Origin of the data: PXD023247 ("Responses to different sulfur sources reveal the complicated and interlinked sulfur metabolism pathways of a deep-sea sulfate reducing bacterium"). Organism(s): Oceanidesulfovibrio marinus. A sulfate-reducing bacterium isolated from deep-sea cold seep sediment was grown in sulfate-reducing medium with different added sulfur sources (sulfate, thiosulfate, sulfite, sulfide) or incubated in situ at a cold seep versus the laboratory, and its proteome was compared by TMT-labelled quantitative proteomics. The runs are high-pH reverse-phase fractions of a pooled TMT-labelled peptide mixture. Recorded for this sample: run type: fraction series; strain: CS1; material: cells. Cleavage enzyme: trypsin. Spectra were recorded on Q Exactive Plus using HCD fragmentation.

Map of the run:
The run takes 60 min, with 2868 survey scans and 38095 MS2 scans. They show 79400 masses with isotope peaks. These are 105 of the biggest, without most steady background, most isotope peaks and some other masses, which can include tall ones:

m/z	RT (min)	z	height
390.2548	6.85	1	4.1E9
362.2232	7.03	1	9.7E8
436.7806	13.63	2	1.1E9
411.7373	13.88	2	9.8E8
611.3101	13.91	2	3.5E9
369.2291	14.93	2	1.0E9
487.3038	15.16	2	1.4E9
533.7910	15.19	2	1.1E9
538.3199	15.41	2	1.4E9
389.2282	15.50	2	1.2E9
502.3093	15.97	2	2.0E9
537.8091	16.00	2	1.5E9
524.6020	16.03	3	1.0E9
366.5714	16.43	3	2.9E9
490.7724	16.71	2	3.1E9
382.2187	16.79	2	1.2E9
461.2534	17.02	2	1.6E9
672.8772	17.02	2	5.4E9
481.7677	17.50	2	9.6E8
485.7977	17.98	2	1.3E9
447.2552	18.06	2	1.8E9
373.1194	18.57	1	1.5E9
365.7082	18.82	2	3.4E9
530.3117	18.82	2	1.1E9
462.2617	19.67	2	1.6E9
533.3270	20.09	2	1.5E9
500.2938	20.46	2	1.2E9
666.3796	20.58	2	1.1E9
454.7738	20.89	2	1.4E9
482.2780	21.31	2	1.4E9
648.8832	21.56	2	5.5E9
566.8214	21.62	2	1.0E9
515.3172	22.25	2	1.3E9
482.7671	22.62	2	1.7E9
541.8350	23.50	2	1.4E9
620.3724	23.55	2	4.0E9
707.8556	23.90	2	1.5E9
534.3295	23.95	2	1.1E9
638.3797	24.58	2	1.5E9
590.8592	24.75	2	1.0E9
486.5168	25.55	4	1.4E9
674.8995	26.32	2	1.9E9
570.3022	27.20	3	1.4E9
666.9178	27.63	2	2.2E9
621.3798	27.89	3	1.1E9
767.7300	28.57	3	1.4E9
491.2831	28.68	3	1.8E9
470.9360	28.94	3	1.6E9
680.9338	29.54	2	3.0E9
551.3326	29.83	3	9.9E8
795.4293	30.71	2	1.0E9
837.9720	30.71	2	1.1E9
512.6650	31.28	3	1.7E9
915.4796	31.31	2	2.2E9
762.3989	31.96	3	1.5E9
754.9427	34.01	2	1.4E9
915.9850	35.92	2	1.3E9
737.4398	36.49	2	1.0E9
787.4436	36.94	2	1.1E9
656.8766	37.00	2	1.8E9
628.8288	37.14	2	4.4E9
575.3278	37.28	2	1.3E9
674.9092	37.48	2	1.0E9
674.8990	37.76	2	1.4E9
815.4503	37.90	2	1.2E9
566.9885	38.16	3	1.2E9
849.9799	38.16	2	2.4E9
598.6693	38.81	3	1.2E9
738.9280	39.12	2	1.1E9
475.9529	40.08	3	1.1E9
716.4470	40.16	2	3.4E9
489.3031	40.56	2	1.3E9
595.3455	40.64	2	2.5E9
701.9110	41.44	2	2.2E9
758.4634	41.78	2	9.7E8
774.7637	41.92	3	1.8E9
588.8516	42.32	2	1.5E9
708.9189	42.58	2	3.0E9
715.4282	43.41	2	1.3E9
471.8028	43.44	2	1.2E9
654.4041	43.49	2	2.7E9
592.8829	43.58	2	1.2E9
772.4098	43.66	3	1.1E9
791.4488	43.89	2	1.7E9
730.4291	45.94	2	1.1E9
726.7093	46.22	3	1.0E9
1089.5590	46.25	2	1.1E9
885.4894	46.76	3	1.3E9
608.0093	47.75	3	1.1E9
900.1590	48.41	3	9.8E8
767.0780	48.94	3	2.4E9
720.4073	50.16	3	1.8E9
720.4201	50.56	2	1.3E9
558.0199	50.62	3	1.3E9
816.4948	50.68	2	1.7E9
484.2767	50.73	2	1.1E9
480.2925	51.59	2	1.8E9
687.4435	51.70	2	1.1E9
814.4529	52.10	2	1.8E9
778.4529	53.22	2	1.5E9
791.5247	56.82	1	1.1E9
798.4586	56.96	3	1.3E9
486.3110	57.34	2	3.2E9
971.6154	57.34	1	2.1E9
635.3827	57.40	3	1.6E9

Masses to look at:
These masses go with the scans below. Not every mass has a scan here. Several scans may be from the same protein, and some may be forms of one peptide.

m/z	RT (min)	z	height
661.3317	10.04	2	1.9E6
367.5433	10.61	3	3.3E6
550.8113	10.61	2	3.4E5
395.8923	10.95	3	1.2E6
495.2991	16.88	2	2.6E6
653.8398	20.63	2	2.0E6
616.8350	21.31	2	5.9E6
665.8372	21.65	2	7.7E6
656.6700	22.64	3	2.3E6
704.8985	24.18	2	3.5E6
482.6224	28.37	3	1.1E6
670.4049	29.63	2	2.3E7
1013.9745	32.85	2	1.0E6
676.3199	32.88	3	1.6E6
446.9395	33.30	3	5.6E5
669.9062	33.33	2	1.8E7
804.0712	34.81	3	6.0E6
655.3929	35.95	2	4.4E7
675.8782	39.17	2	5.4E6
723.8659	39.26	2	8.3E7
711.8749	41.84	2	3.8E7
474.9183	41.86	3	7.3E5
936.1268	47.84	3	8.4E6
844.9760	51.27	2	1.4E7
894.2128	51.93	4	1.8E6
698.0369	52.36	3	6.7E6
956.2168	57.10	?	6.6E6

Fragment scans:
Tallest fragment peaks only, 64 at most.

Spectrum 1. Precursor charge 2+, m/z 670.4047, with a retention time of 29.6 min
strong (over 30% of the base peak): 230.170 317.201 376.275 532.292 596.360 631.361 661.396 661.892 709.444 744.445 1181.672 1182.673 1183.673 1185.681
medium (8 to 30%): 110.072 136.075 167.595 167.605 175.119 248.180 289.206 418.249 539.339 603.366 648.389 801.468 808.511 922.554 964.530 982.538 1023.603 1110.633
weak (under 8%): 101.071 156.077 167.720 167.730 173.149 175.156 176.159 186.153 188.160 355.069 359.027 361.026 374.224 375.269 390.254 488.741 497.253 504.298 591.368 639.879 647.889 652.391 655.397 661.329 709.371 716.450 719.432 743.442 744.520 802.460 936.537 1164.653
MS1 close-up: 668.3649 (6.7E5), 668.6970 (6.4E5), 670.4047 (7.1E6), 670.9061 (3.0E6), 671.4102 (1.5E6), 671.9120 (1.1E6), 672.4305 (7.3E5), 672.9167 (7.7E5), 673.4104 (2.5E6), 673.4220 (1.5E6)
Ion assignments: Imm-Y 136.075 | cleaved tag 230.170 | a1 289.206 | b1 317.201 | y1 376.275 | a2 390.254 | b2 418.249 | a3 504.298 | b3 532.292 | y2 539.339 | y3 596.360 | a4 603.366 | b4 631.361 | p-H2O^2 661.396 | p-NH3^2 661.892 | y4 709.444 | a5 716.450 | b5 744.445 | b6 801.468 | y5 808.511 | y6 922.554 | a7 936.537 | b7 964.530 | y7 1023.603
Possible identities: {"[TMT6plex]-STNVLGYK[TMT6plex]": "99%"}
From: pyruvate carboxylase (E8L03_04525, A0ABX6NCB6)

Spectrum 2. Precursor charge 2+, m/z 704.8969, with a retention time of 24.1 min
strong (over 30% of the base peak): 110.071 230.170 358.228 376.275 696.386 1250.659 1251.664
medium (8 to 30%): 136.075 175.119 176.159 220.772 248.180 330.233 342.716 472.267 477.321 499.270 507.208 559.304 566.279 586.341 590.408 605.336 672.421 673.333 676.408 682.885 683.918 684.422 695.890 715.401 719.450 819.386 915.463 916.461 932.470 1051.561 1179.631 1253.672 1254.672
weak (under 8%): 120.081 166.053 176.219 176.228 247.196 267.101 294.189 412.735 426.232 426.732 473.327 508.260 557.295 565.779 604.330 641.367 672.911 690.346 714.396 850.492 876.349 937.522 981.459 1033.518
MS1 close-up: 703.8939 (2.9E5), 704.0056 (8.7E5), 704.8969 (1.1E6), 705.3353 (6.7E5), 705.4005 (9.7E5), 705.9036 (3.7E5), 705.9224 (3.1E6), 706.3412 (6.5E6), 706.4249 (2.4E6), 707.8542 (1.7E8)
Ion assignments: cleaved tag 230.170 | a1 330.233 | b1 358.228 | y1 376.275 | b2 472.267 | y2 477.321 | b3 559.304 | y3 590.408 | b4 690.346 | p-H2O^2 695.890 | p-NH3^2 696.386 | y4 719.450 | b5 819.386 | y5 850.492 | b6 932.470 | y6 937.522 | b7 1033.518 | y7 1051.561
Possible identities: {"[TMT6plex]-QNSMELTK[TMT6plex]": "99%"}
From: protein-glutamate O-methyltransferase (DQK91_06770, A0A6P1ZLQ4)

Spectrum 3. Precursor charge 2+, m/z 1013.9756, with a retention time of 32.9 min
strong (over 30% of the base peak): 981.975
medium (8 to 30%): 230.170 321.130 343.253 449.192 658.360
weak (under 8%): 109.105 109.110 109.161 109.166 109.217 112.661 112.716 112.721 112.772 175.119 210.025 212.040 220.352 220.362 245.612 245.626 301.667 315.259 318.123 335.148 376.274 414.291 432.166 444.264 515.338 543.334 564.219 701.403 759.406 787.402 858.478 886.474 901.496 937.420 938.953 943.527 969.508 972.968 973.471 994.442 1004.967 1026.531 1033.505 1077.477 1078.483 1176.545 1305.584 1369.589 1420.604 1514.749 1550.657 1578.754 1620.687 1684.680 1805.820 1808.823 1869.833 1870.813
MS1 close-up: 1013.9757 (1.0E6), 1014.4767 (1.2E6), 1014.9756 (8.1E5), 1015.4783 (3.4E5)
Ion assignments: y1 175.119 | cleaved tag 230.170 | a1 315.259 | y2-NH3 318.123 | y2 335.148 | b1 343.253 | b2 414.291 | y3-NH3 432.166 | y3 449.192 | a3 515.338 | b3 543.334 | y4 564.219 | b4 658.360 | a5 759.406 | b5 787.402 | a6 858.478 | b6 886.474 | y7 937.420 | b7-CH4SO 969.508 | p-CH4SO^2 981.975 | y8 994.442 | p-H2O^2 1004.967 | b8-CH4SO 1026.531 | b7 1033.505 | y9-CH4SO 1077.477 | y9-CH4SO M+1 1078.483 | y10-CH4SO 1176.545 | y11-CH4SO 1305.584 | y11 1369.589 | b12-CH4SO 1514.749 | b12 1578.754 | y14-CH4SO 1620.687 | y14 1684.680
Possible identities: {"[TMT6plex]-LAEDEVM[Oxidation]GPYLDNC[Carbamidomethyl]R": "99%"}
From: pyruvate carboxylase (E8L03_04525, A0ABX6NCB6)

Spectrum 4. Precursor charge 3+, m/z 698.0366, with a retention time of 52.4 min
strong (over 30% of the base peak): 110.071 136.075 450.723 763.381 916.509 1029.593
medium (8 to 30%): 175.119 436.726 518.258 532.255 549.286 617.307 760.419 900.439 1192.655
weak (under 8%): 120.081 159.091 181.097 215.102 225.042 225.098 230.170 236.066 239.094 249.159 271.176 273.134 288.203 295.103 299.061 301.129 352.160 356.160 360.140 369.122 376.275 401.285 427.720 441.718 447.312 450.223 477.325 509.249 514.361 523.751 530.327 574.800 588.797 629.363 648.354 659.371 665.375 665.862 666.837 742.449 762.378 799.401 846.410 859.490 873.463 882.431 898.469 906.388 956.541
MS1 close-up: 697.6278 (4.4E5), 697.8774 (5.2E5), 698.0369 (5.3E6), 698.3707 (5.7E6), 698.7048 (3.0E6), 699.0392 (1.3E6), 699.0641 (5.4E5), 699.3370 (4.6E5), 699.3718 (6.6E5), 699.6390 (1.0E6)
Ion assignments: Imm-H 110.071 | Imm-F 120.081 | Imm-Y 136.075 | y1 175.119 | int. DV 215.102 | cleaved tag 230.170 | y2-NH3 271.176 | int. HY-CO 273.134 | y2 288.203 | int. HY 301.129 | int. VDH 352.160 | int. TEE 360.140 | y3 401.285 | b6-H2O^2 441.718 | b6^2 450.723 | y4 530.327 | b7^2 532.255 | b3 549.286 | b8^2 588.797 | b9^2 617.307 | b4 648.354 | y5 659.371 | b10^2 666.837 | y6 760.419 | b5 763.381 | b13^2 846.410 | y7 859.490 | b6-H2O 882.431 | b6 900.439 | y8 916.509 | y9 1029.593 | y10 1192.655
Possible identities: {"[TMT6plex]-GFDVDHYLGVTEEILR": "99%"}
From: pyruvate carboxylase (E8L03_04525, A0ABX6NCB6)

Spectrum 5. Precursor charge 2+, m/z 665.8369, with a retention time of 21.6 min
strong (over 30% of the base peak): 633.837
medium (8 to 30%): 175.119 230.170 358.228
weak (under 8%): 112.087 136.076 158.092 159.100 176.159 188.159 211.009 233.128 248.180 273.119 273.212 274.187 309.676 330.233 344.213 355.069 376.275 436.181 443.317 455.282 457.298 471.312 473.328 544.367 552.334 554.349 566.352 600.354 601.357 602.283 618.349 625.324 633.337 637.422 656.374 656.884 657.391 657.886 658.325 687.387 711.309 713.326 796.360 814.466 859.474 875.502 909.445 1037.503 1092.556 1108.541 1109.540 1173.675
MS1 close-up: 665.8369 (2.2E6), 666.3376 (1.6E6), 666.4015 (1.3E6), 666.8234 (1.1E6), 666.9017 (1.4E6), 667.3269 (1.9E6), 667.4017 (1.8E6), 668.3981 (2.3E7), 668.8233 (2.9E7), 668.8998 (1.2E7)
Ion assignments: Imm-R-NH3 112.087 | Imm-Y 136.076 | y1-NH3 158.092 | y1 175.119 | cleaved tag 230.170 | y2-NH3 273.119 | a1 330.233 | b1 358.228 | y3-NH3 436.181 | a2 443.317 | b2 471.312 | b3-CH4SO 554.349 | b3 618.349 | p-CH4SO^2 633.837 | y5 713.326 | y6-CH4SO 796.360 | b5-CH4SO 814.466 | y7-CH4SO 909.445 | b7-CH4SO 1092.556
Possible identities: {"[TMT6plex]-QIM[Oxidation]PYYDR": "99%"}
From: pyruvate carboxylase (E8L03_04525, A0ABX6NCB6)

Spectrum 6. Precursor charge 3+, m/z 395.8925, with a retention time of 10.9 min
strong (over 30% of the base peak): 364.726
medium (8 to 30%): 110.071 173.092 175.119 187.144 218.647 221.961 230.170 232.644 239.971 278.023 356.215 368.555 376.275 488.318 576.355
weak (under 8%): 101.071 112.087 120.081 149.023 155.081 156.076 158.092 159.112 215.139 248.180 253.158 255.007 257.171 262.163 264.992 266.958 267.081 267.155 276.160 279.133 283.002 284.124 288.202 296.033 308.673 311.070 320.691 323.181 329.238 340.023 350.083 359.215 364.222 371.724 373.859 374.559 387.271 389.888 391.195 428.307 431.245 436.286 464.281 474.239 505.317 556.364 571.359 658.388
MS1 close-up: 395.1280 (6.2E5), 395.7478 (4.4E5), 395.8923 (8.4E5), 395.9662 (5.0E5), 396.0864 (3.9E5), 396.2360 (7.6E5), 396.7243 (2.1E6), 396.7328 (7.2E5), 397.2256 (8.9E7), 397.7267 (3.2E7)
Ion assignments: Imm-H 110.071 | Imm-R-NH3 112.087 | y1-NH3 158.092 | y1 175.119 | cleaved tag 230.170 | b2^2 232.644 | b3-H2O^2 267.155 | b3^2 276.160 | y2 288.202 | p-CH4SO^3 374.559 | y3 387.271 | p-H2O^3 389.888 | b5-H2O^2 391.195 | a2 436.286 | b2 464.281 | y4 488.318 | y5-CH4SO 571.359 | y6-CH4SO 658.388
Possible identities: {"[TMT6plex]-PHSM[Oxidation]TVLR": "99%"}
From: pyruvate carboxylase (E8L03_04525, A0ABX6NCB6)

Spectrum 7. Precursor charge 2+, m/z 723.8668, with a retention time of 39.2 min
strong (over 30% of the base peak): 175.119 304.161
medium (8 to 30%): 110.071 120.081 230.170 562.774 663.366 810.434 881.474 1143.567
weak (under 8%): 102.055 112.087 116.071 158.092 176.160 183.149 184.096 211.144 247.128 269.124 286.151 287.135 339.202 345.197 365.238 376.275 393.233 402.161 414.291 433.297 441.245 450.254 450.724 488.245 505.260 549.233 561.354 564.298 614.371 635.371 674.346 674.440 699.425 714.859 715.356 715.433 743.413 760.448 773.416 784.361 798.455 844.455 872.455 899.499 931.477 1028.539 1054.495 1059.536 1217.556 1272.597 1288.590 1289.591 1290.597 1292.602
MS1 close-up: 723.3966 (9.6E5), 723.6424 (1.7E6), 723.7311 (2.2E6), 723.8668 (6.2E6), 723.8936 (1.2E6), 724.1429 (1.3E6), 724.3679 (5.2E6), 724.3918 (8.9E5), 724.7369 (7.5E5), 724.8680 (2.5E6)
Ion assignments: Imm-E 102.055 | Imm-R-NH3 112.087 | Imm-F 120.081 | y1-NH3 158.092 | y1 175.119 | cleaved tag 230.170 | y2-H2O 286.151 | y2-NH3 287.135 | y2 304.161 | a1 365.238 | b1 393.233 | y3-NH3 402.161 | b2 450.254 | y4-NH3 549.233 | b3 564.298 | a4 635.371 | b4 663.366 | p-H2O^2 714.859 | p-NH3^2 715.356 | y6 784.361 | b5 810.434 | b6 881.474 | b7 1028.539 | y9 1054.495 | b8 1143.567
Possible identities: {"[TMT6plex]-YGNVFAFDER": "99%"}
From: pyruvate carboxylase (E8L03_04525, A0ABX6NCB6)
Apparently also in the isolation window: [TMT6plex]-ALPGTETPIQSAVSVTPDR (3+), giving b2 414.291 | y4 488.245 | y6 674.346 | y7 773.416 | b6 798.455 | y8 844.455 | b7 899.499 | y10 1059.536

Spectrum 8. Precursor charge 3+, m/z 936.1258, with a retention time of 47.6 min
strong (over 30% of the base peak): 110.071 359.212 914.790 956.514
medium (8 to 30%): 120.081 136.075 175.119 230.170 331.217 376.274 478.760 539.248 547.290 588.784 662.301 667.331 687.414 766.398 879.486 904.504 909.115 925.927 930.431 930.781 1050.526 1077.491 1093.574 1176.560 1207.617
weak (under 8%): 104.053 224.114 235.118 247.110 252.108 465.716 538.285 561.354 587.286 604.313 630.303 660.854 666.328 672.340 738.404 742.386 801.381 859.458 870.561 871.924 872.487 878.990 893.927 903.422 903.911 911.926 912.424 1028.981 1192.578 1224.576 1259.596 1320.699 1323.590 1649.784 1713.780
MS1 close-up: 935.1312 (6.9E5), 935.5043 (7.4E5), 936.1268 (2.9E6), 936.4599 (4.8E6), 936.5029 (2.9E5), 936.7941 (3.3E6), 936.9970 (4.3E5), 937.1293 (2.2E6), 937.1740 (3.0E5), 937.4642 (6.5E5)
Ion assignments: Imm-M 104.053 | Imm-H 110.071 | Imm-F 120.081 | Imm-Y 136.075 | y1 175.119 | int. NH-CO 224.114 | cleaved tag 230.170 | int. HP 235.118 | int. VM[Oxidation] 247.110 | int. NH 252.108 | a1 331.217 | b1 359.212 | y9^2 478.760 | y10-H2O^2 538.285 | y10^2 547.290 | y11^2 604.313 | y12^2 660.854 | b4 672.340 | y6 687.414 | y13^2 742.386 | b5 801.381 | y8 859.458 | p-CH4SO^3 914.790 | b13^2 925.927 | b6 930.431 | y9 956.514 | b7 1077.491 | y10 1093.574 | b8 1176.560 | y21-CH4SO^2 1192.578 | y11 1207.617 | y21^2 1224.576 | b9-CH4SO 1259.596 | y12 1320.699 | b9 1323.590 | b12-CH4SO 1649.784 | b12 1713.780
Possible identities: {"[TMT6plex]-EPSEEEFVM[Oxidation]YLNHPGDALNTIR": "99%"}
From: pyruvate carboxylase (E8L03_04525, A0ABX6NCB6)

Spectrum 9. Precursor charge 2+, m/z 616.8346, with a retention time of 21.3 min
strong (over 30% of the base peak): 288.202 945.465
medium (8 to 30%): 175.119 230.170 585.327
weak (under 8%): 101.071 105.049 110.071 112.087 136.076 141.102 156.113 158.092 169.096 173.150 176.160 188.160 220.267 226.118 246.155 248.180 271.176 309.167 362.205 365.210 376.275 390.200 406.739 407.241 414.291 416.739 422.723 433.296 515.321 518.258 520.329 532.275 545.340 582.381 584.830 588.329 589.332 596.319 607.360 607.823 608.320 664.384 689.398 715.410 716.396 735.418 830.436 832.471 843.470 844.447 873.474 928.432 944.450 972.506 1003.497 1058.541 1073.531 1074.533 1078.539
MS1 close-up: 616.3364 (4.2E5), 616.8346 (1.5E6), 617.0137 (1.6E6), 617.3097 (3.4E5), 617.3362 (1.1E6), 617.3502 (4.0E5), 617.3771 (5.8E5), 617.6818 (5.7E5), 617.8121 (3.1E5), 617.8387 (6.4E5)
Ion assignments: Imm-Q 101.071 | Imm-R-NH3 112.087 | y1-NH3 158.092 | y1 175.119 | cleaved tag 230.170 | y2-NH3 271.176 | y2 288.202 | a1 362.205 | b1 390.200 | b2 518.258 | a3 589.332 | p-H2O^2 607.823 | p-NH3^2 608.320 | y6 715.410 | b4 716.396 | b5 830.436 | y7 843.470 | b6-NH3 928.432 | b6 945.465 | b7 1058.541
Possible identities: {"[TMT6plex]-C[Carbamidomethyl]QVVNDLR": "98%"}
From: protein-glutamate O-methyltransferase (DQK91_06770, A0A6P1ZLQ4)

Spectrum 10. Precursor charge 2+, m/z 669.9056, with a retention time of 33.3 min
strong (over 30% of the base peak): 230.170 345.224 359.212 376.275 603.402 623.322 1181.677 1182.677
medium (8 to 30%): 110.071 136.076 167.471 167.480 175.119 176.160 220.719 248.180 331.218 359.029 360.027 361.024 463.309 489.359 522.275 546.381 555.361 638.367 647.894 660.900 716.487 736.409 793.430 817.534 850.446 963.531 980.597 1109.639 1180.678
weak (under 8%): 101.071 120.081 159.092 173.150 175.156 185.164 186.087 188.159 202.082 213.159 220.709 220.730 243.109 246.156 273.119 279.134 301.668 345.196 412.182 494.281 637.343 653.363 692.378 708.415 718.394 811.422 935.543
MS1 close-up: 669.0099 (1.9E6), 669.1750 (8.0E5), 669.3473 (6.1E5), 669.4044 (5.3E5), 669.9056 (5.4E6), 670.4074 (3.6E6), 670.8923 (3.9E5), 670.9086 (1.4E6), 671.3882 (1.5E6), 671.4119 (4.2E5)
Ion assignments: Imm-Y 136.076 | cleaved tag 230.170 | a1 331.218 | b1 359.212 | y1 376.275 | y2 489.359 | a2 494.281 | b2 522.275 | y3 546.381 | y4 603.402 | b3 623.322 | p-H2O^2 660.900 | a4 708.415 | y5 716.487 | b4-H2O 718.394 | b4 736.409 | b5 793.430 | y6 817.534 | b6 850.446 | a7 935.543 | b7 963.531 | y7 980.597
Possible identities: {"[TMT6plex]-EYTIGGIK[TMT6plex]": "99%"}
From: pyruvate carboxylase (E8L03_04525, A0ABX6NCB6)

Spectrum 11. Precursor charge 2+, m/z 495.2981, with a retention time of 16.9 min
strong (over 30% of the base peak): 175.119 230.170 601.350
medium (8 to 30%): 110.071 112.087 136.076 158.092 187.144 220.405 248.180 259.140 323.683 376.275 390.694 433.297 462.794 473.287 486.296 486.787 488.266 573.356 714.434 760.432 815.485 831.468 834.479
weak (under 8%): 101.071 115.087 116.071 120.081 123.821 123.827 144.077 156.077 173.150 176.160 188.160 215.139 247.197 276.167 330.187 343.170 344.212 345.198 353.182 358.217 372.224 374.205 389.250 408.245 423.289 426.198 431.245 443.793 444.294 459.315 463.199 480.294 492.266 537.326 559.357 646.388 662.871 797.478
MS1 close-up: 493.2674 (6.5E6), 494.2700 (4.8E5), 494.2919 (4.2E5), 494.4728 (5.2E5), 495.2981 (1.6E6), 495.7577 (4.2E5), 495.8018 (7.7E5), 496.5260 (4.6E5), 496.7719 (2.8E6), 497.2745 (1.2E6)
Ion assignments: Imm-R-NH3 112.087 | y1-NH3 158.092 | y1 175.119 | int. IT-CO 187.144 | int. IT 215.139 | cleaved tag 230.170 | y2-NH3 259.140 | y2 276.167 | b1 344.212 | y3-NH3 372.224 | y3 389.250 | b2 431.245 | p-H2O^2 486.296 | p-NH3^2 486.787 | b3 488.266 | y5 559.357 | a4 573.356 | b4 601.350 | y6 646.388 | b5 714.434 | b6-H2O 797.478 | b6 815.485
Possible identities: {"[TMT6plex]-NSGLITR": "80%", "[TMT6plex]-NSGILTR": "10%"}
I/L variants: identical fragment masses.
From: pyruvate carboxylase (E8L03_04525, A0ABX6NCB6)

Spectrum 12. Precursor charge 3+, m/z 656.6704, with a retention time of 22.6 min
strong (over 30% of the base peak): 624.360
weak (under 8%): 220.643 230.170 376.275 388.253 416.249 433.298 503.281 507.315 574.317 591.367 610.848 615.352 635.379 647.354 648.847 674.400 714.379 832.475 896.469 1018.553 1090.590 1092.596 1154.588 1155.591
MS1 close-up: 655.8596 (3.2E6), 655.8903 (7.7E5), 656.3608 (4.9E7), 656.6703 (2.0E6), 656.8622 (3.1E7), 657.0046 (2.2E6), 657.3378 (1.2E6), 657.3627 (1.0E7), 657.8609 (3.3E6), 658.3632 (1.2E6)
Ion assignments: cleaved tag 230.170 | y1 376.275 | y2 507.315 | y4 635.379 | b6 714.379
Possible identities: {"[TMT6plex]-AMPGGATSSSQEGAMK[TMT6plex]": "85%"}
From: pyruvate carboxylase (E8L03_04525, A0ABX6NCB6)

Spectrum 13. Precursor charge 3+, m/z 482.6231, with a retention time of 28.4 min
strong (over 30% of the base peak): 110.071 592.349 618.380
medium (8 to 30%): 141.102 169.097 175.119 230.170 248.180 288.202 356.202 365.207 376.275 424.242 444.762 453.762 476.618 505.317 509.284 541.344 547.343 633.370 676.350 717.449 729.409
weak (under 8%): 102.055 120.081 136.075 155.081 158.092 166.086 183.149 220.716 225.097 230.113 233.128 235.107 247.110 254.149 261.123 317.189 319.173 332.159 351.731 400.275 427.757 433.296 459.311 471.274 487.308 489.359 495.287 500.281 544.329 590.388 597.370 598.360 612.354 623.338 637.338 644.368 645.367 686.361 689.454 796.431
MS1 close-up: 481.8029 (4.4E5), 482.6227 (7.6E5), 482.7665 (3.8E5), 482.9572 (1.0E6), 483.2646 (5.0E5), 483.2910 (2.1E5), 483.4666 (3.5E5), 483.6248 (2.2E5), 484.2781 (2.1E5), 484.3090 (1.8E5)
Ion assignments: Imm-E 102.055 | Imm-H 110.071 | Imm-F 120.081 | int. HS 225.097 | cleaved tag 230.170 | y4-H2O^2 356.202 | y4^2 365.207 | y1 376.275 | b2 400.275 | b6^2 427.757 | b7^2 471.274 | p-H2O^3 476.618 | y2-H2O 487.308 | y2 505.317 | b3 547.343 | a4 590.388 | y3 592.349 | b4 618.380 | a5 689.454 | b5 717.449 | y4 729.409
Possible identities: {"[TMT6plex]-GIFAVHSEK[TMT6plex]": "99%"}
From: pyruvate carboxylase (E8L03_04525, A0ABX6NCB6)

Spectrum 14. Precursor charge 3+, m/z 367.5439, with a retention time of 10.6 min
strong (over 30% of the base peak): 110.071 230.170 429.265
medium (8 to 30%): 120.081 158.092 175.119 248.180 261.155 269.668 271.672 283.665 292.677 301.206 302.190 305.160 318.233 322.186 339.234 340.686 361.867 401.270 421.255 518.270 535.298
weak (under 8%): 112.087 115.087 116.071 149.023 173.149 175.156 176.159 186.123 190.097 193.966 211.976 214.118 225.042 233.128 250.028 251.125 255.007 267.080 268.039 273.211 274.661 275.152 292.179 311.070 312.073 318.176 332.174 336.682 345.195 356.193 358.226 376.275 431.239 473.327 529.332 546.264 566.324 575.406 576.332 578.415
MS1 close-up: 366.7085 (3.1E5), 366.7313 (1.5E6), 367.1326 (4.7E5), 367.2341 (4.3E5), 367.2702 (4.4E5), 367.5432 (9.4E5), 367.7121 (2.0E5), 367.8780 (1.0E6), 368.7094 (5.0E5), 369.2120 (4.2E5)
Ion assignments: Imm-H 110.071 | Imm-R-NH3 112.087 | Imm-F 120.081 | y1-NH3 158.092 | y1 175.119 | int. NV-CO 186.123 | int. NV 214.118 | cleaved tag 230.170 | a1 273.211 | b3-H2O^2 274.661 | b3-NH3^2 275.152 | b3^2 283.665 | b1 301.206 | y2-NH3 305.160 | y2 322.186 | b4-NH3^2 332.174 | y5^2 336.682 | b4^2 340.686 | p-NH3^3 361.867 | a2 401.270 | y3 421.255 | b2 429.265 | y4-NH3 518.270 | y4 535.298 | b3 566.324
Possible identities: {"[TMT6plex]-AQHNVFR": "99%"}
From: protein-glutamate O-methyltransferase (DQK91_06770, A0A6P1ZLQ4)

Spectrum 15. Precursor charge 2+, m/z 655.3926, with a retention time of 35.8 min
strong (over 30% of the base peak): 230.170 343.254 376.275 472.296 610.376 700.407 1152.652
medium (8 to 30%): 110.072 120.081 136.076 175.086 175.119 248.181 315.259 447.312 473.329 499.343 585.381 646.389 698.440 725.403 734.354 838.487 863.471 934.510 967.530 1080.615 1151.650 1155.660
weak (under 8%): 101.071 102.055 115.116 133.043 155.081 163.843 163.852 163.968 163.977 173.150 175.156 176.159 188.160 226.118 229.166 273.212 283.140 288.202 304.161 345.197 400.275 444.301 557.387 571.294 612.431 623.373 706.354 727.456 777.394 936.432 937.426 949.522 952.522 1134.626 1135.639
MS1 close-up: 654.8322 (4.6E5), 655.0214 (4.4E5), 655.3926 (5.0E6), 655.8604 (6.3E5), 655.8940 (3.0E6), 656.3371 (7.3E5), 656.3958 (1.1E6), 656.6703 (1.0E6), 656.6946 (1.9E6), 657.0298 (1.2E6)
Ion assignments: Imm-E 102.055 | Imm-Y 136.076 | cleaved tag 230.170 | a1 315.259 | b1 343.254 | y1 376.275 | a2 444.301 | y2 447.312 | b2 472.296 | a3 557.387 | b3 585.381 | y3 610.376 | p-H2O^2 646.389 | b4 700.407 | y4 725.403 | y5 838.487 | b5 863.471 | b6 934.510 | y6-H2O 949.522 | y6 967.530
Possible identities: {"[TMT6plex]-IEIDYAK[TMT6plex]": "99%"}
From: Nitroreductase (E8L03_02205, A0ABX6NC36)

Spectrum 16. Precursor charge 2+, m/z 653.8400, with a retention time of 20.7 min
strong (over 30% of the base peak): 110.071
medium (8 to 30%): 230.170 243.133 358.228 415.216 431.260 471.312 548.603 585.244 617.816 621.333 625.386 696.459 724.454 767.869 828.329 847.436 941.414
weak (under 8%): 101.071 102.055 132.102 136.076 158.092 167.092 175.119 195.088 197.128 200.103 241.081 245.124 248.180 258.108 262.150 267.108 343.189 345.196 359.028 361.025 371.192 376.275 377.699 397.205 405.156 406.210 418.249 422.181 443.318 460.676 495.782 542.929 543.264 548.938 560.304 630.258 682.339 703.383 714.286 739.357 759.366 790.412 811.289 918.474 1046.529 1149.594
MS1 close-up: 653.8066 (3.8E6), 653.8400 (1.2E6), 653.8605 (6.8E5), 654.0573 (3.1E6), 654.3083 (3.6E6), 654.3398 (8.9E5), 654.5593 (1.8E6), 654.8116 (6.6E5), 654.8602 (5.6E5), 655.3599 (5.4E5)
Ion assignments: Imm-Q 101.071 | Imm-E 102.055 | y1 132.102 | cleaved tag 230.170 | y2-H2O 243.133 | y3-H2O 371.192 | b2 418.249 | b5 703.383 | b6 790.412 | b7 847.436 | b8 918.474 | b9 1046.529
Possible identities: {"[TMT6plex]-TSPSTSGAQEL": "90%"}
From: pyruvate carboxylase (E8L03_04525, A0ABX6NCB6)

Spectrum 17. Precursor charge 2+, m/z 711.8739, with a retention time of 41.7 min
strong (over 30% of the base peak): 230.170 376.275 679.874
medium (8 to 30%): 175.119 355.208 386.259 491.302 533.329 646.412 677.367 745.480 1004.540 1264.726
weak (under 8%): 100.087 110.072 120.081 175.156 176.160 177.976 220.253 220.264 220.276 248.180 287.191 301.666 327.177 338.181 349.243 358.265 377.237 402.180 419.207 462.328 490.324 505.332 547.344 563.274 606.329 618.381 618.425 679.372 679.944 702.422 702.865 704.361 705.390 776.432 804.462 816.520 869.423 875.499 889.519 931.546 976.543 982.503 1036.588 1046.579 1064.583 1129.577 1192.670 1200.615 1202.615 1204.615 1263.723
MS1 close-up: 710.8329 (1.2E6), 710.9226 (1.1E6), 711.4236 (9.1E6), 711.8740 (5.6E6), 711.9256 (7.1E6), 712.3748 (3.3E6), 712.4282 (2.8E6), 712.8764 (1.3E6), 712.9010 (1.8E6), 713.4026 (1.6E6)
Ion assignments: Imm-F 120.081 | y1 175.119 | cleaved tag 230.170 | a1 349.243 | y3-CH4SO 355.208 | b1 377.237 | y3-NH3 402.180 | y3 419.207 | a2 462.328 | b2 490.324 | b3 547.344 | b4 618.381 | p-CH4SO^2 679.874 | p-H2O^2 702.865 | b5 804.462 | y8-CH4SO 869.423 | b6 875.499 | a7 976.543 | b7 1004.540
Possible identities: {"[TMT6plex]-FIGAWAEPM[Oxidation]R": "90%"}
From: pyruvate carboxylase (E8L03_04525, A0ABX6NCB6)
Apparently also in the isolation window: [TMT6plex]-GVFLVADDK[TMT6plex] (2+), giving y1 376.275 | b2 386.259 | y2 491.302 | b3 533.329 | y3 606.329 | b4 646.412 | y4 677.367 | b5 745.480 | y5 776.432 | b6 816.520 | y6 889.519 | b7 931.546 | y7 1036.588 | b8 1046.579

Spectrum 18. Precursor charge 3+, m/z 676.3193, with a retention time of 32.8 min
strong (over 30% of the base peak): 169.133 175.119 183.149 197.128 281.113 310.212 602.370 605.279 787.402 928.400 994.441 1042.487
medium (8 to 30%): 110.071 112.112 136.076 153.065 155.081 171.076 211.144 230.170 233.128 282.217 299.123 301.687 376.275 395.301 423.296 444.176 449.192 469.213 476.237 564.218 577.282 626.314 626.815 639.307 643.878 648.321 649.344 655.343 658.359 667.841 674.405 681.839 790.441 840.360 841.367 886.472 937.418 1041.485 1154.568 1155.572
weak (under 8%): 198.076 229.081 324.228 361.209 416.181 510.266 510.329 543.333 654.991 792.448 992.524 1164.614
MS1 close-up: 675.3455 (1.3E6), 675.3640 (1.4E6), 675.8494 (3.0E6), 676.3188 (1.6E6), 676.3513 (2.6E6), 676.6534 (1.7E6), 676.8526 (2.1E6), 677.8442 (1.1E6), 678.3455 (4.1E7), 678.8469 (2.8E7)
The same neutral mass as scan 3, at another charge and at about the same time. Recurring here: that scan's b4, b5, b6, y1, y3, y4, y7 and y8.
Ion assignments: Imm-Y 136.076 | y1 175.119 | cleaved tag 230.170 | y3 449.192 | y7^2 469.213 | b3 543.333 | y4 564.218 | b4 658.359 | b5 787.402 | y6 840.360 | b6 886.472 | y7 937.418 | y8 994.441
Possible identities: {"[TMT6plex]-LAEDEVM[Oxidation]GPYLDNC[Carbamidomethyl]R": "99%"}
From: pyruvate carboxylase (E8L03_04525, A0ABX6NCB6)

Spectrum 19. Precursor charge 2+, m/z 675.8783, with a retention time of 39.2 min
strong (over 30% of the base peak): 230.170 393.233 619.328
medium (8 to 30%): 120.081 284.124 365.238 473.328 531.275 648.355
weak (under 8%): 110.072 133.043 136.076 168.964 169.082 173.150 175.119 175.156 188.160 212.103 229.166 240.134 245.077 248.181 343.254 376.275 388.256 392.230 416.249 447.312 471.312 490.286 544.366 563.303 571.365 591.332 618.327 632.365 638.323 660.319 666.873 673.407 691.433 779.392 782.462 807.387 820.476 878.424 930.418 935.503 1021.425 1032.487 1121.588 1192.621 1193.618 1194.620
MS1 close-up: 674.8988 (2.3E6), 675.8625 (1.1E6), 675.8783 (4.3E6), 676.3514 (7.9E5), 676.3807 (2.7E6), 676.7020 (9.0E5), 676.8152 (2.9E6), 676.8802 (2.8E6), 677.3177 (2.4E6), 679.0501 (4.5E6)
Ion assignments: Imm-F 120.081 | cleaved tag 230.170 | y1 376.275 | a1 388.256 | b1 416.249 | y2 473.328 | b2 531.275 | y3 544.366 | b3 660.319 | p-H2O^2 666.873 | y4 691.433 | a4 779.392 | b4 807.387 | y5 820.476 | b5 878.424 | y6 935.503
Possible identities: {"[TMT6plex]-WN[Deamidated]EFAPK[TMT6plex]": "99%"}
From: pyruvate carboxylase (E8L03_04525, A0ABX6NCB6)

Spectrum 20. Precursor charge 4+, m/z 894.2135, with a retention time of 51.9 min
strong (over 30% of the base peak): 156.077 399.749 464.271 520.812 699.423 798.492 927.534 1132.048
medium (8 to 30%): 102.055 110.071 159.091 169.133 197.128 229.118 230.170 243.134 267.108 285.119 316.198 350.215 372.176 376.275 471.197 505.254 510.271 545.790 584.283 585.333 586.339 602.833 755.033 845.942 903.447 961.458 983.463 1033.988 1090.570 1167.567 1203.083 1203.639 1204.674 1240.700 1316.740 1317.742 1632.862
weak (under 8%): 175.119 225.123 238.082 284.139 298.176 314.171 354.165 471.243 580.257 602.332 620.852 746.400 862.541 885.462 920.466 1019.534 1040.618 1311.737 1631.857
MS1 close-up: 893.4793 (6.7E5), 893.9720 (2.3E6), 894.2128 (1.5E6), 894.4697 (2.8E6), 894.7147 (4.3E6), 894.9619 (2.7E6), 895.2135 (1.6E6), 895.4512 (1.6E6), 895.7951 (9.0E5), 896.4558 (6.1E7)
Ion assignments: Imm-E 102.055 | y1 175.119 | cleaved tag 230.170 | int. PVT 298.176 | int. LEA 314.171 | int. ELE-H2O 354.165 | int. ELE 372.176 | int. VELE 471.243 | y4 505.254 | b4 586.339 | b5 699.423 | y17^3 755.033 | b6 798.492 | y13^2 903.447 | b7 927.534 | y8 961.458 | y14^2 983.463 | y15^2 1033.988 | b8 1040.618 | y17^2 1132.048 | y18^2 1167.567 | y19^2 1203.083 | b10 1240.700 | b11 1311.737
Possible identities: {"[TMT6plex]-GGELIVELEAAPVTC[Carbamidomethyl]PTC[Carbamidomethyl]EK[TMT6plex]PLMDVAC[Carbamidomethyl]R": "99%"}
From: pyruvate carboxylase (E8L03_04525, A0ABX6NCB6)

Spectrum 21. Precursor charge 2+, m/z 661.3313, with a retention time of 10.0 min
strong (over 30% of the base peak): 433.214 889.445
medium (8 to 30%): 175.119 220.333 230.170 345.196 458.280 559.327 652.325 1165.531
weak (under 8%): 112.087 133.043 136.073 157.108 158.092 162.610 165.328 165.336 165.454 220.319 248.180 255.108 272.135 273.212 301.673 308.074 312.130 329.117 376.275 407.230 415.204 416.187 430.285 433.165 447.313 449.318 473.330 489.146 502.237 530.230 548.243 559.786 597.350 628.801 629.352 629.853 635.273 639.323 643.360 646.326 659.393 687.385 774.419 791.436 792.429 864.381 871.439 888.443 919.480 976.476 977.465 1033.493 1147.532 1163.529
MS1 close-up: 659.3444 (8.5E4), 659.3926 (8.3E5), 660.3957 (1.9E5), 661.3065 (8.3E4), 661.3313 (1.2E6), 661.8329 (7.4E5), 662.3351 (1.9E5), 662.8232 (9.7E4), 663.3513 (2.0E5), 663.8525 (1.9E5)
Ion assignments: Imm-R-NH3 112.087 | y1-H2O 157.108 | y1-NH3 158.092 | y1 175.119 | cleaved tag 230.170 | y2-NH3 272.135 | b1 345.196 | y4-H2O 415.204 | y4-NH3 416.187 | a2 430.285 | y4 433.214 | b2 458.280 | y5-H2O 530.230 | y5 548.243 | b3 559.327 | y6 635.273 | p-H2O^2 652.325 | a4 659.393 | b4 687.385 | b5 774.419 | y8 864.381 | b6-H2O 871.439 | b6 889.445 | b7 976.476 | y9 977.465 | b8 1033.493 | b9 1147.532
Possible identities: {"[TMT6plex]-DITQSN[Deamidated]SGNR": "99%"}
From: pyruvate carboxylase (E8L03_04525, A0ABX6NCB6)

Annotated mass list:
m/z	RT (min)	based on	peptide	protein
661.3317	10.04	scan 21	[TMT6plex]-DITQSN[Deamidated]SGNR	pyruvate carboxylase (A0ABX6NCB6)
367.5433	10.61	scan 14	[TMT6plex]-AQHNVFR	protein-glutamate O-methyltransferase (A0A6P1ZLQ4)
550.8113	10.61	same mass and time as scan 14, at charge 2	[TMT6plex]-AQHNVFR	protein-glutamate O-methyltransferase (A0A6P1ZLQ4)
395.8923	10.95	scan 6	[TMT6plex]-PHSM[Oxidation]TVLR	pyruvate carboxylase (A0ABX6NCB6)
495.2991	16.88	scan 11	[TMT6plex]-NSGLITR (I or L uncertain)	pyruvate carboxylase (A0ABX6NCB6)
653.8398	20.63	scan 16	[TMT6plex]-TSPSTSGAQEL	pyruvate carboxylase (A0ABX6NCB6)
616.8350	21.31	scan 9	[TMT6plex]-C[Carbamidomethyl]QVVNDLR	protein-glutamate O-methyltransferase (A0A6P1ZLQ4)
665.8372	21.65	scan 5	[TMT6plex]-QIM[Oxidation]PYYDR	pyruvate carboxylase (A0ABX6NCB6)
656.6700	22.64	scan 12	[TMT6plex]-AMPGGATSSSQEGAMK[TMT6plex]	pyruvate carboxylase (A0ABX6NCB6)
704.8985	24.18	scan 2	[TMT6plex]-QNSMELTK[TMT6plex]	protein-glutamate O-methyltransferase (A0A6P1ZLQ4)
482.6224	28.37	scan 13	[TMT6plex]-GIFAVHSEK[TMT6plex]	pyruvate carboxylase (A0ABX6NCB6)
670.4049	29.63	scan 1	[TMT6plex]-STNVLGYK[TMT6plex]	pyruvate carboxylase (A0ABX6NCB6)
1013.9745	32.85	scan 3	[TMT6plex]-LAEDEVM[Oxidation]GPYLDNC[Carbamidomethyl]R	pyruvate carboxylase (A0ABX6NCB6)
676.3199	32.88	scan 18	[TMT6plex]-LAEDEVM[Oxidation]GPYLDNC[Carbamidomethyl]R	pyruvate carboxylase (A0ABX6NCB6)
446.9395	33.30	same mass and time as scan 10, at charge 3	[TMT6plex]-EYTIGGIK[TMT6plex]	pyruvate carboxylase (A0ABX6NCB6)
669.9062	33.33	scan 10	[TMT6plex]-EYTIGGIK[TMT6plex]	pyruvate carboxylase (A0ABX6NCB6)
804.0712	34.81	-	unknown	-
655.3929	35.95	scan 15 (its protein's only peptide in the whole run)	[TMT6plex]-IEIDYAK[TMT6plex]	Nitroreductase (A0ABX6NC36) (rests on one peptide)
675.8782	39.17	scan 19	[TMT6plex]-WN[Deamidated]EFAPK[TMT6plex]	pyruvate carboxylase (A0ABX6NCB6)
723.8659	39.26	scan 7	[TMT6plex]-YGNVFAFDER	pyruvate carboxylase (A0ABX6NCB6)
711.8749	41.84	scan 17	[TMT6plex]-FIGAWAEPM[Oxidation]R	pyruvate carboxylase (A0ABX6NCB6)
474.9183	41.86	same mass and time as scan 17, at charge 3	[TMT6plex]-FIGAWAEPM[Oxidation]R	pyruvate carboxylase (A0ABX6NCB6)
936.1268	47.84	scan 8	[TMT6plex]-EPSEEEFVM[Oxidation]YLNHPGDALNTIR	pyruvate carboxylase (A0ABX6NCB6)
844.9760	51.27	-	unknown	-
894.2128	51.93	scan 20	[TMT6plex]-GGELIVELEAAPVTC[Carbamidomethyl]PTC[Carbamidomethyl]EK[TMT6plex]PLMDVAC[Carbamidomethyl]R	pyruvate carboxylase (A0ABX6NCB6)
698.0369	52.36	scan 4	[TMT6plex]-GFDVDHYLGVTEEILR	pyruvate carboxylase (A0ABX6NCB6)
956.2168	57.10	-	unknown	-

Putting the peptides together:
- Scans 1, 3, 4, 5, 6, 7, 8, 10, 11, 12, 13, 16, 17, 18, 19, 20 and 21: 16 peptides of pyruvate carboxylase (E8L03_04525, A0ABX6NCB6). These scans cover residues 52-62, 114-123, 178-186, 229-238, 364-370, 422-429, 548-557, 560-574, 604-610, 619-626, 685-700, 822-829, 846-861, 1015-1036, 1071-1078 and 1192-1219 of its 1234 residues.
- Scans 2, 9 and 14: 3 peptides of protein-glutamate O-methyltransferase (DQK91_06770, A0A6P1ZLQ4). These scans cover residues 423-430, 436-442 and 872-879 of its 1257 residues.